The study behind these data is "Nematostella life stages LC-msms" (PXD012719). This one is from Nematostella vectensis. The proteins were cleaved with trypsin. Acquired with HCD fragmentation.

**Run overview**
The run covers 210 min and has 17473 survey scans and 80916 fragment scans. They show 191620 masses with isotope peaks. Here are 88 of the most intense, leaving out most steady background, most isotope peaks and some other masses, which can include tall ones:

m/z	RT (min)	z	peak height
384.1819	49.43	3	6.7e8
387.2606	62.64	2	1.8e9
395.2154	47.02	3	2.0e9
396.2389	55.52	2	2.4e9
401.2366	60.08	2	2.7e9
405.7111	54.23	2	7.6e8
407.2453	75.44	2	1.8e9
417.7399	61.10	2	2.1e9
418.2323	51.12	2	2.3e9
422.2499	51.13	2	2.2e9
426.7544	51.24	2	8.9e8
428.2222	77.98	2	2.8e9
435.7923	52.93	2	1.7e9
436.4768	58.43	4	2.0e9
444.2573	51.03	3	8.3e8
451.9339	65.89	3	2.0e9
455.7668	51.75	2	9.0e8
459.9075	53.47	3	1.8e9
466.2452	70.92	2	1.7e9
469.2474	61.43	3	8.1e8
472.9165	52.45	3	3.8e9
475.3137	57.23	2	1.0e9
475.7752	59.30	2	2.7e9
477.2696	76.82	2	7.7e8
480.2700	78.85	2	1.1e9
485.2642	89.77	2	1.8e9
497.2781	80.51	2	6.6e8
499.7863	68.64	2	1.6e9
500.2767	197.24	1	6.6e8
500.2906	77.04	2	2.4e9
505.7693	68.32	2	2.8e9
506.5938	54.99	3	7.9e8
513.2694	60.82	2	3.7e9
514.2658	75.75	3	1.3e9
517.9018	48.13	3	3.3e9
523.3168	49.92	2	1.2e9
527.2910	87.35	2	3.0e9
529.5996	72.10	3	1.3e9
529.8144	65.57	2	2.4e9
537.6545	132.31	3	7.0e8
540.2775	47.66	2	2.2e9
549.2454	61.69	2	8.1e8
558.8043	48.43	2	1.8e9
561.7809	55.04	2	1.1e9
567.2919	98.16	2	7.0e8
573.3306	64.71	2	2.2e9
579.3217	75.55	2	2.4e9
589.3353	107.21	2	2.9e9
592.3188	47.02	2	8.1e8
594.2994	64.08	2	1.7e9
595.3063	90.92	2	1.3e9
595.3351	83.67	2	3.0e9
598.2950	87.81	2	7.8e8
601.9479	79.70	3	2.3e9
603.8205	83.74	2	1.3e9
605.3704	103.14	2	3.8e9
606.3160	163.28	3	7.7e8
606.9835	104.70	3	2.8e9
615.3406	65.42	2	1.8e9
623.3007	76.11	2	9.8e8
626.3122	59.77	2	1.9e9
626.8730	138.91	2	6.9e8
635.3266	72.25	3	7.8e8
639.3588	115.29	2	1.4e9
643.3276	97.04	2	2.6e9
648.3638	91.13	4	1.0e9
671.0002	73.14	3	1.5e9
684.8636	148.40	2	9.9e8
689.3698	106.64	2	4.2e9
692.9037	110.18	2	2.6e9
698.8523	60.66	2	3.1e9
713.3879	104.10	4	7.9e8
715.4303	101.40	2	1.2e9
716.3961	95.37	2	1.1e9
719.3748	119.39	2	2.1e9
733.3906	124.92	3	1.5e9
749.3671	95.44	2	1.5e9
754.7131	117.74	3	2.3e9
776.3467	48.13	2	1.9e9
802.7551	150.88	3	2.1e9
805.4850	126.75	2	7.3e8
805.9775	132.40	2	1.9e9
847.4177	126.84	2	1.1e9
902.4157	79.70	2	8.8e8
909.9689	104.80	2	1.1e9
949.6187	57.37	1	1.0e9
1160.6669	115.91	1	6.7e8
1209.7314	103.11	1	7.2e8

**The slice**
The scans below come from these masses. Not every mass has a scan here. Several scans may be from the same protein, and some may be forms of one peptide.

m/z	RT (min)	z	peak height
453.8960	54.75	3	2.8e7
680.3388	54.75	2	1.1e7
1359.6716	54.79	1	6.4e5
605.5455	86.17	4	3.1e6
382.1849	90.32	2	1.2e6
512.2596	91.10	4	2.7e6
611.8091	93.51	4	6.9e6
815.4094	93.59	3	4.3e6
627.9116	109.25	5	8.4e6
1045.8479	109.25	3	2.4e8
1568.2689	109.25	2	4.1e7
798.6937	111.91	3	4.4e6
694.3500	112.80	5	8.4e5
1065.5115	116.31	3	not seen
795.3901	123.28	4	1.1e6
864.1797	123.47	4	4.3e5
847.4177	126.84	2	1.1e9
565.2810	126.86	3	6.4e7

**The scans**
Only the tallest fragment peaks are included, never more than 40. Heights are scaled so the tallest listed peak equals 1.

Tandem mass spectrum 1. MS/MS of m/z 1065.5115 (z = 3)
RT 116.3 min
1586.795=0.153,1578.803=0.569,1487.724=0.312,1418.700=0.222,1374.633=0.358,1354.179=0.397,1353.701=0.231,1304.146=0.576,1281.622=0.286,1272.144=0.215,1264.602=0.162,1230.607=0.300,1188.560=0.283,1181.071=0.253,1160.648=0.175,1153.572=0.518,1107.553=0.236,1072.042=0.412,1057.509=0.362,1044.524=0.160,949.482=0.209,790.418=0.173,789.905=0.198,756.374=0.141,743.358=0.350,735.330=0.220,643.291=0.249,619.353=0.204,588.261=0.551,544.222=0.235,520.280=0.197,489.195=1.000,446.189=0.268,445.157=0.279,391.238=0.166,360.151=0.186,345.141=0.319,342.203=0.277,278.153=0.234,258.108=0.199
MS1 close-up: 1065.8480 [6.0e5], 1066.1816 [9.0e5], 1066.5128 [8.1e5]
Matches:
1) [+43.0058]-TSQEVFVM[+15.9949]APHSKDPSIQGFC[+57.0215]GIVEIMK (confidence 0.85)
Protein: Vitellogenin (NEMVEDRAFT_v1g205229, A7S177)
Ion assignments:
- b4, 489.195
- y23 2+, 1304.146
- y14, 1578.803
- b5, 588.261
- y10, 1153.572
- y19 2+, 1072.042
- internal-SQE, 345.141
- y22 2+, 1230.607
- y11, 1281.622
- internal-IVE, 342.203
- y21 2+, 1181.071
- y20 2+, 1107.553
- y2, 278.153
- b6, 735.330
- y23-CH4SO 2+, 1272.144
- y8, 949.482
- y5, 619.353
- internal-QE, 258.108
- y14 2+, 789.905
- y4, 520.280
- b3, 360.151
- y3, 391.238
- y11-NH3, 1264.602

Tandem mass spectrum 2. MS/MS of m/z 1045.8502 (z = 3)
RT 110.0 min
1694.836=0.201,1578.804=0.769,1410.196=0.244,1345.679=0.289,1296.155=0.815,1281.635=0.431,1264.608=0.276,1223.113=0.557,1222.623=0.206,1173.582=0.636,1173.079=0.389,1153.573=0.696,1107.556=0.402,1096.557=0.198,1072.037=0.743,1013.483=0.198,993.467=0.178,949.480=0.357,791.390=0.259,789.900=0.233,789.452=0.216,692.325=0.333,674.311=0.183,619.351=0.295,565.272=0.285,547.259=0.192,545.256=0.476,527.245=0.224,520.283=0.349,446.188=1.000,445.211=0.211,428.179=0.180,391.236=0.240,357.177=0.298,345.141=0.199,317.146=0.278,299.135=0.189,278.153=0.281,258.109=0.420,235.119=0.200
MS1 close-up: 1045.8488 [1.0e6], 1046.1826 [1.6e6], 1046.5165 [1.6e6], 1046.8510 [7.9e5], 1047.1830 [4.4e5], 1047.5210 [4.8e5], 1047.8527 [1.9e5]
Against scan 1, this peptide measures about 58.98 Da lighter. The peaks in common include scan 1's y5, y8, y10, y11, y14, y14 2+, y19 2+ and y20 2+.
Matches:
1) TSQEVFVMAPHSKDPSIQGFC[+57.0215]GIVEIMK (confidence 0.99)
Protein: Vitellogenin (NEMVEDRAFT_v1g205229, A7S177)
Ion assignments:
- b4, 446.188
- y23 2+, 1296.155
- y14, 1578.804
- y19 2+, 1072.037
- y10, 1153.573
- y21 2+ 13C, 1173.582
- b5, 545.256
- y11, 1281.635
- internal-QE, 258.109
- y20 2+, 1107.556
- y21 2+, 1173.079
- y8, 949.480
- y4, 520.283
- b6, 692.325
- internal-QEV, 357.177
- y5, 619.351
- y24 2+, 1345.679
- internal-PHSKD, 565.272
- y2, 278.153
- b3, 317.146
- y11-NH3, 1264.608
- b7, 791.390
- y25 2+, 1410.196
- y3, 391.236
- y14 2+, 789.900
- b5-H2O, 527.245
- y7, 789.452
- y22 2+, 1222.623
- internal-PH, 235.119
- internal-SQE, 345.141
- y9, 1096.557
- b3-H2O, 299.135
- b6-H2O, 674.311
- b4-H2O, 428.179
- b9, 993.467

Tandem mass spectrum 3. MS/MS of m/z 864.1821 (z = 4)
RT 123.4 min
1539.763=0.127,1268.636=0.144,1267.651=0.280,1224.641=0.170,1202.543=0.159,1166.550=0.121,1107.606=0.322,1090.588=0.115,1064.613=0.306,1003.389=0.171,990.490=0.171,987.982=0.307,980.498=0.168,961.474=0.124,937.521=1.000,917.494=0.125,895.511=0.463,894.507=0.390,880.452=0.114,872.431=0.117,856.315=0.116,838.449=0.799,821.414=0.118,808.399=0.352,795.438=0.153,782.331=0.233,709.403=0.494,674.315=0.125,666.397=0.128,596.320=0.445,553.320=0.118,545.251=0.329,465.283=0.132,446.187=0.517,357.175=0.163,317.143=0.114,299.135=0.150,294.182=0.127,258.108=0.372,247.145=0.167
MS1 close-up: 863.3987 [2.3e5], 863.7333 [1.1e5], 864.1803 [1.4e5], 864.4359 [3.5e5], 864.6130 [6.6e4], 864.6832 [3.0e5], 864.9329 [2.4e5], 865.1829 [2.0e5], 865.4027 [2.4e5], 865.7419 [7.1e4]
Matches:
1) TSQEVFVMAPHSKDPSIQGFC[+57.0215]GIVEIMK[+43.0058]FK (confidence 0.40)
Protein: Vitellogenin (NEMVEDRAFT_v1g205229, A7S177), if the peptide is right
Ion assignments:
- y7, 937.521
- y6, 838.449
- b4, 446.187
- y5, 709.403
- y4, 596.320
- internal-QE, 258.108
- b5, 545.251
- y9, 1107.606
- y10, 1267.651
- internal-VF, 247.145
- internal-QEV, 357.175
- b22 2+, 1202.543
- b3-H2O, 299.135
- y3, 465.283
- y2, 294.182
- b6-H2O, 674.315
- y6-NH3, 821.414
- y9-NH3, 1090.588
- b3, 317.143

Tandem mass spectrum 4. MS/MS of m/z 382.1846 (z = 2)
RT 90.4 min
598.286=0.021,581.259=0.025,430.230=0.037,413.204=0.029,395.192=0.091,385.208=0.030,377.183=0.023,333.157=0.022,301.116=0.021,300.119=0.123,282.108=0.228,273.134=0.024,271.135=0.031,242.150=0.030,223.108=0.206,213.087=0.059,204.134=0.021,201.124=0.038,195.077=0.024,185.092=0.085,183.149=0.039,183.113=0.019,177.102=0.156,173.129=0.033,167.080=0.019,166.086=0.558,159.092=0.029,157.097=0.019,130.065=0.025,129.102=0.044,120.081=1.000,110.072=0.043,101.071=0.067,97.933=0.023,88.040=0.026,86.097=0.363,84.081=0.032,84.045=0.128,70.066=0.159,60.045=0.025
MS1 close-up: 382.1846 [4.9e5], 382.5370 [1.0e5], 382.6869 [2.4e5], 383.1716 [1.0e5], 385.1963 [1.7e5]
Matches:
1) DPSIQGF (confidence 0.95)
Protein: Vitellogenin (NEMVEDRAFT_v1g205229, A7S177)
Ion assignments:
- immonium F, 120.081
- y1, 166.086
- immonium L/I, 86.097
- b3-H2O, 282.108
- y2, 223.108
- immonium P, 70.066
- immonium Q-NH3, 84.045
- b3, 300.119
- b4-H2O, 395.192
- a2, 185.092
- immonium Q, 101.071
- b2, 213.087
- internal-SI, 201.124
- internal-SI-CO, 173.129
- a4, 385.208
- internal-IQ, 242.150
- b4, 413.204
- a1, 88.040
- immonium S, 60.045
- b6-NH3, 581.259
- b2-H2O, 195.077
- y3-H2O, 333.157
- b6, 598.286
- internal-SI-H2O, 183.113

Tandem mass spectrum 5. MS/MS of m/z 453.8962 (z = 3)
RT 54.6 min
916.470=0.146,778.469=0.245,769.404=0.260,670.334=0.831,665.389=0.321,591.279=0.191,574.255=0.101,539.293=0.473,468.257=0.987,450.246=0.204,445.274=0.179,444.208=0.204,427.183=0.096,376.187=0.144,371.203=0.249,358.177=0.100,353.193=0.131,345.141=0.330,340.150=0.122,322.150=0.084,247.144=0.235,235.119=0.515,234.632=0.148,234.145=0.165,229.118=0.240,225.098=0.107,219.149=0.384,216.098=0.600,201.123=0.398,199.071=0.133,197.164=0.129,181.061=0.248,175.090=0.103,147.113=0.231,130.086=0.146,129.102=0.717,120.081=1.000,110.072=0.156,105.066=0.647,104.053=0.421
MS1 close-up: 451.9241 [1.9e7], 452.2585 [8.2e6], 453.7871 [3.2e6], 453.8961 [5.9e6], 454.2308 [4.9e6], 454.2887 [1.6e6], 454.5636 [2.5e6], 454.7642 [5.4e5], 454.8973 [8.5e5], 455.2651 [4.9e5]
Matches:
1) SQEVFVMAPHSK (confidence 0.99)
Protein: Vitellogenin (NEMVEDRAFT_v1g205229, A7S177)
Ion assignments:
- immonium F, 120.081
- y4, 468.257
- y6, 670.334
- y1-H2O, 129.102
- b2, 216.098
- internal-PH, 235.119
- y5, 539.293
- immonium M, 104.053
- internal-EV-CO, 201.123
- internal-VF-CO, 219.149
- b3, 345.141
- y7, 769.404
- y3, 371.203
- internal-EV, 229.118
- internal-VF, 247.144
- y1, 147.113
- b4, 444.208
- y4-H2O, 450.246
- b5, 591.279
- y2, 234.145
- immonium H, 110.072
- y4 2+, 234.632
- y8, 916.470
- y1-NH3, 130.086
- internal-EVF, 376.187
- b2-NH3, 199.071
- y3-H2O, 353.193
- internal-HS, 225.098
- b5-NH3, 574.255
- internal-EVF-H2O, 358.177
- b4-NH3, 427.183
- internal-PHS, 322.150

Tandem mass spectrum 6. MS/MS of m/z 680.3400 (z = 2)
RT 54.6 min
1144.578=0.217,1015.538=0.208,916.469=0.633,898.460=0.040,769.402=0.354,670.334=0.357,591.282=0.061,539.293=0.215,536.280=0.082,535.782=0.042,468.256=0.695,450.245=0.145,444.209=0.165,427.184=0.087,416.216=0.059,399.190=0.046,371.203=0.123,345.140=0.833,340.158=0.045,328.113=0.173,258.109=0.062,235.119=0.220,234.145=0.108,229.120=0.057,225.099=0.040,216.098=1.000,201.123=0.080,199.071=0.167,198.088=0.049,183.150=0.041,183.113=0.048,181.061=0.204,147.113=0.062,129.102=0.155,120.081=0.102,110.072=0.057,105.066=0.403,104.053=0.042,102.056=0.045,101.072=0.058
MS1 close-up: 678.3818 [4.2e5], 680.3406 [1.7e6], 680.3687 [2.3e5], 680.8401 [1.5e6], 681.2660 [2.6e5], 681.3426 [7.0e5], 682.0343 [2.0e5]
Same neutral mass as scan 5, at another charge and at about the same time. Shared peaks include that scan's y1, y2, y3, y4, y5, y6, y7 and y8.
Matches:
1) SQEVFVMAPHSK (confidence 0.99)
Protein: Vitellogenin (NEMVEDRAFT_v1g205229, A7S177)
Ion assignments:
- b2, 216.098
- b3, 345.140
- y4, 468.256
- y8, 916.469
- y6, 670.334
- y7, 769.402
- internal-PH, 235.119
- y10, 1144.578
- y5, 539.293
- y9, 1015.538
- b3-NH3, 328.113
- b2-NH3, 199.071
- b4, 444.209
- y1-H2O, 129.102
- y4-H2O, 450.245
- y3, 371.203
- y2, 234.145
- immonium F, 120.081
- b4-NH3, 427.184
- internal-EV-CO, 201.123
- internal-QE, 258.109
- y1, 147.113
- b5, 591.282
- a4, 416.216
- immonium Q, 101.072
- immonium H, 110.072
- internal-EV, 229.120
- b2-H2O, 198.088
- immonium E, 102.056
- immonium M, 104.053
- y8-H2O, 898.460
- internal-HS, 225.099

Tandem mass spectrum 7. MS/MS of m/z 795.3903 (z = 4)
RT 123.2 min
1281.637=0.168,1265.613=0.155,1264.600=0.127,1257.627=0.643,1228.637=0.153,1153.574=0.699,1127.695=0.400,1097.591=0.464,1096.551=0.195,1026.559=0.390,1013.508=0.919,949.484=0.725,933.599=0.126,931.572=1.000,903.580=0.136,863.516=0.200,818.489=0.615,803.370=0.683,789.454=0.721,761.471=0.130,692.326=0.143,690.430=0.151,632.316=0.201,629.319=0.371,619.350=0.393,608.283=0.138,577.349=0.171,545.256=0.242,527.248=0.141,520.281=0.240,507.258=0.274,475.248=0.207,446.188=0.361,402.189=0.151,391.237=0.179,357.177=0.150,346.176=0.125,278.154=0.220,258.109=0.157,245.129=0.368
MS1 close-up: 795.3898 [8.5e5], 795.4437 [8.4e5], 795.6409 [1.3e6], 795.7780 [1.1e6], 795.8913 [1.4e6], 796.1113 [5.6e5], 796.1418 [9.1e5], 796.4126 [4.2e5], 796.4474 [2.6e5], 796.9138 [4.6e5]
Matches: no confident match

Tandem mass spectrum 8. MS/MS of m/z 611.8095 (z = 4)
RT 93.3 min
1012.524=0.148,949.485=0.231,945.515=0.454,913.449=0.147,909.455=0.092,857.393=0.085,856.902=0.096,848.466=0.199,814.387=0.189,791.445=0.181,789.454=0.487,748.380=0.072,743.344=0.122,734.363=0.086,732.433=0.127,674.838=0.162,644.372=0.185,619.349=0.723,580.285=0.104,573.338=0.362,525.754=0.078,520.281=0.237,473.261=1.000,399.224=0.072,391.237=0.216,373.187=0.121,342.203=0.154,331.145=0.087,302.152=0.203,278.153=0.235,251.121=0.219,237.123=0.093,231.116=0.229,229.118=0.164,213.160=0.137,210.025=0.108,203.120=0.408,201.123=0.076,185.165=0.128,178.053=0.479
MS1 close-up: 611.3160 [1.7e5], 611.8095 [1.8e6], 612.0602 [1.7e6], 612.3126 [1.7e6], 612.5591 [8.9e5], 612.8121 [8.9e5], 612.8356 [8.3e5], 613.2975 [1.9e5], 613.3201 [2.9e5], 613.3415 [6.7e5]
Relative to scan 2, the neutral mass is about 691.32 Da lighter. The peaks in common include scan 2's y2, y3, y4, y5, y7 and y8. Moved by the same mass: that scan's b9 to 302.152 (b3 here).
Matches:
1) VMAPHSKDPSIQGFC[+57.0215]GIVEIMK (confidence 0.99)
Protein: Vitellogenin (NEMVEDRAFT_v1g205229, A7S177)
Ion assignments:
- y5, 619.349
- y7, 789.454
- a2, 203.120
- y4, 520.281
- y2, 278.153
- y8, 949.485
- b2, 231.116
- y3, 391.237
- b3, 302.152
- internal-VE, 229.118
- b13 2+, 674.838
- internal-IVE, 342.203
- b17 2+, 913.449
- internal-IV, 213.160
- internal-IV-CO, 185.165
- y6, 732.433
- b16 2+, 856.902
- internal-C[+57.0215]GI, 331.145
- b7-NH3, 734.363
- b10 2+, 525.754
- internal-SI, 201.123
- internal-GIVE, 399.224

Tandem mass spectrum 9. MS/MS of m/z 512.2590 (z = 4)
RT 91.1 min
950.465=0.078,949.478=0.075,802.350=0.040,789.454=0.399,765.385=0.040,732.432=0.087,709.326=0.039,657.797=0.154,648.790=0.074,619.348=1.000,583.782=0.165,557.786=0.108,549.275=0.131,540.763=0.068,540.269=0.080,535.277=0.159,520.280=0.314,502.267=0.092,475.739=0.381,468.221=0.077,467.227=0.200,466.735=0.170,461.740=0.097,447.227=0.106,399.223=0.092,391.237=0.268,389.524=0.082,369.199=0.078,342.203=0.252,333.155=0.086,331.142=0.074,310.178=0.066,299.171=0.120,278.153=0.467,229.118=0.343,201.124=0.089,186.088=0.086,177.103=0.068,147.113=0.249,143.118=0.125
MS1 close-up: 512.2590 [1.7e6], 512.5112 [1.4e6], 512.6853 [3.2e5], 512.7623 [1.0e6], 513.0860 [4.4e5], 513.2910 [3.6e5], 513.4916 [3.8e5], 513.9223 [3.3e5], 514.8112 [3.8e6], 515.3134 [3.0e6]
Against scan 8, this peptide measures about 398.20 Da lighter. Recurring here: scan 8's y2, y3, y4, y5, y6, y7 and y8. Shifted by that mass, divided by the ion's charge: scan 8's b13 2+ to 475.739 (b9 2+ here), b16 2+ to 657.797 (b12 2+ here).
Matches:
1) HSKDPSIQGFC[+57.0215]GIVEIMK (confidence 0.99)
Protein: Vitellogenin (NEMVEDRAFT_v1g205229, A7S177)
Ion assignments:
- y5, 619.348
- y2, 278.153
- y7, 789.454
- b9 2+, 475.739
- internal-VE, 229.118
- y4, 520.280
- y3, 391.237
- internal-IVE, 342.203
- y1, 147.113
- b9-NH3 2+, 467.227
- b9-H2O 2+, 466.735
- b12 2+, 657.797
- b10 2+, 549.275
- internal-IQG, 299.171
- b8 2+, 447.227
- internal-GIVE, 399.223
- y4-H2O, 502.267
- internal-SI, 201.124
- y6, 732.432
- internal-QG, 186.088
- internal-QGF, 333.155
- b10-H2O 2+, 540.269
- b9, 950.465
- b4, 468.221
- y8, 949.478
- b12-H2O 2+, 648.790
- internal-C[+57.0215]GI, 331.142
- b3 2+, 177.103
- b10-NH3 2+, 540.763
- y5 2+, 310.178
- b7, 765.385

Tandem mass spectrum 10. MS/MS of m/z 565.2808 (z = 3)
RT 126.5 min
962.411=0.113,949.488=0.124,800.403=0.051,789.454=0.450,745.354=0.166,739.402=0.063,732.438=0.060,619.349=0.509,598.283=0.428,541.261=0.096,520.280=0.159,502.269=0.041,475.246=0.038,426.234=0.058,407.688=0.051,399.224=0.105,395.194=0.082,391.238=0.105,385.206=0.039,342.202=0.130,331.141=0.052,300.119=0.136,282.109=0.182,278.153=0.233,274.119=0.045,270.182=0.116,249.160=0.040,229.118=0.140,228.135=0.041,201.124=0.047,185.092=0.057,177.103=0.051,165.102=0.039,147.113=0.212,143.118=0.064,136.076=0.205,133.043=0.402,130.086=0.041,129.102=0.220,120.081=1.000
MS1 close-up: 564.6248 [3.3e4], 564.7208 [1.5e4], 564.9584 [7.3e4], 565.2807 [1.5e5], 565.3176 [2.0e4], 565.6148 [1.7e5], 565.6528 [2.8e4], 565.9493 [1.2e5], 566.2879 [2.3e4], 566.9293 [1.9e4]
Against scan 9, this peptide measures about 352.19 Da lighter. Shared peaks include that scan's y1, y2, y3, y4, y5, y6, y7 and y8. Shifted by that mass: that scan's b9 to 598.283 (b6 here).
Matches:
1) DPSIQGFC[+57.0215]GIVEIMK (confidence 0.99)
Protein: Vitellogenin (NEMVEDRAFT_v1g205229, A7S177)
Ion assignments:
- immonium F, 120.081
- y5, 619.349
- y7, 789.454
- b6, 598.283
- immonium C(cam), 133.043
- y2, 278.153
- y1-H2O, 129.102
- y1, 147.113
- b3-H2O, 282.109
- b7, 745.354
- y4, 520.280
- internal-VE, 229.118
- b3, 300.119
- internal-IVE, 342.202
- y8, 949.488
- internal-GIV, 270.182
- b9, 962.411
- internal-GIVE, 399.224
- y3, 391.238
- b5, 541.261
- b4-H2O, 395.194
- y6, 732.438
- internal-PSIQ, 426.234
- a2, 185.092
- internal-C[+57.0215]GI, 331.141
- internal-SI, 201.124
- y4-H2O, 502.269
- y1-NH3, 130.086
- y8 2+, 475.246

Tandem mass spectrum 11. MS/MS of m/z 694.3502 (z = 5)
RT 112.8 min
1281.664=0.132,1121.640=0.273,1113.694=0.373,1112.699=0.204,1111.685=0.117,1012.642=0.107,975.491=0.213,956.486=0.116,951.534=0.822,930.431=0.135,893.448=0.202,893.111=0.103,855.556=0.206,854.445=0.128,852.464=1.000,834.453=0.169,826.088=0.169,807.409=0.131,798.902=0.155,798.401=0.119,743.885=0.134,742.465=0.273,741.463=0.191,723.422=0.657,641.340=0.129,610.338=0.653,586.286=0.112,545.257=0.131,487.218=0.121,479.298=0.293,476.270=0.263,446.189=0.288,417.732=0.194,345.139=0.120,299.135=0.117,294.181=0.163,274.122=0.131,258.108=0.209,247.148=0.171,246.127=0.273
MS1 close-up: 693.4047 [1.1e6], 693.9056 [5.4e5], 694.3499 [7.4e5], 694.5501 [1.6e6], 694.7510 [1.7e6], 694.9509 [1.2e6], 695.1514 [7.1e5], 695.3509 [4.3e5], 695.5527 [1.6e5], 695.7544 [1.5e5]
Matches:
1) TSQEVFVMAPHSKDPSIQGFC[+57.0215]GIVEIMK[+57.0215]FK (confidence 0.40)
Protein: Vitellogenin (NEMVEDRAFT_v1g205229, A7S177), if the peptide is right
Ion assignments:
- y6, 852.464
- y7, 951.534
- y5, 723.422
- y4, 610.338
- y3, 479.298
- b4, 446.189
- y9, 1121.640
- y7 2+, 476.270
- internal-QE, 258.108
- y23 3+ 13C, 893.448
- y6-H2O 2+, 417.732
- y6-H2O, 834.453
- y2, 294.181
- y13-NH3 2+, 798.902
- y10, 1281.664
- b5, 545.257
- y13 2+, 807.409
- y10 2+, 641.340
- internal-SQE, 345.139
- y13-H2O 2+, 798.401
- b3-H2O, 299.135
- y23 3+, 893.111

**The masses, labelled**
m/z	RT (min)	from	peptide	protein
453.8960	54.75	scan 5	SQEVFVMAPHSK	Vitellogenin (A7S177)
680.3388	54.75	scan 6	SQEVFVMAPHSK	Vitellogenin (A7S177)
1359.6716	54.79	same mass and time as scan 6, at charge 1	SQEVFVMAPHSK	Vitellogenin (A7S177)
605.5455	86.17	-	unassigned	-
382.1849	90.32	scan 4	DPSIQGF	Vitellogenin (A7S177)
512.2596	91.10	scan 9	HSKDPSIQGFC[+57.0215]GIVEIMK	Vitellogenin (A7S177)
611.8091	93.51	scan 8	VMAPHSKDPSIQGFC[+57.0215]GIVEIMK	Vitellogenin (A7S177)
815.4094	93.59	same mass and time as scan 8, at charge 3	VMAPHSKDPSIQGFC[+57.0215]GIVEIMK	Vitellogenin (A7S177)
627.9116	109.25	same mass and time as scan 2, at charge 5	TSQEVFVMAPHSKDPSIQGFC[+57.0215]GIVEIMK	Vitellogenin (A7S177)
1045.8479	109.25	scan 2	TSQEVFVMAPHSKDPSIQGFC[+57.0215]GIVEIMK	Vitellogenin (A7S177)
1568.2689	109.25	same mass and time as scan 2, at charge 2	TSQEVFVMAPHSKDPSIQGFC[+57.0215]GIVEIMK	Vitellogenin (A7S177)
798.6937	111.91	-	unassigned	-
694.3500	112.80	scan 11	TSQEVFVMAPHSKDPSIQGFC[+57.0215]GIVEIMK[+57.0215]FK (only a guess)	Vitellogenin (A7S177), if the peptide is right
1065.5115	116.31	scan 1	[+43.0058]-TSQEVFVM[+15.9949]APHSKDPSIQGFC[+57.0215]GIVEIMK	Vitellogenin (A7S177)
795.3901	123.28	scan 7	unassigned	-
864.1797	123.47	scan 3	TSQEVFVMAPHSKDPSIQGFC[+57.0215]GIVEIMK[+43.0058]FK (only a guess)	Vitellogenin (A7S177), if the peptide is right
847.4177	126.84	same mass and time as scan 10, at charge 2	DPSIQGFC[+57.0215]GIVEIMK	Vitellogenin (A7S177)
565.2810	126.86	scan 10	DPSIQGFC[+57.0215]GIVEIMK	Vitellogenin (A7S177)

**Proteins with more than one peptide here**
- Scans 1, 2, 4, 5, 6, 8, 9 and 10: 6 peptides of Vitellogenin (NEMVEDRAFT_v1g205229, A7S177). These scans cover residues 1014-1041 of its 1488 residues. Scans 3 and 11 may belong here too.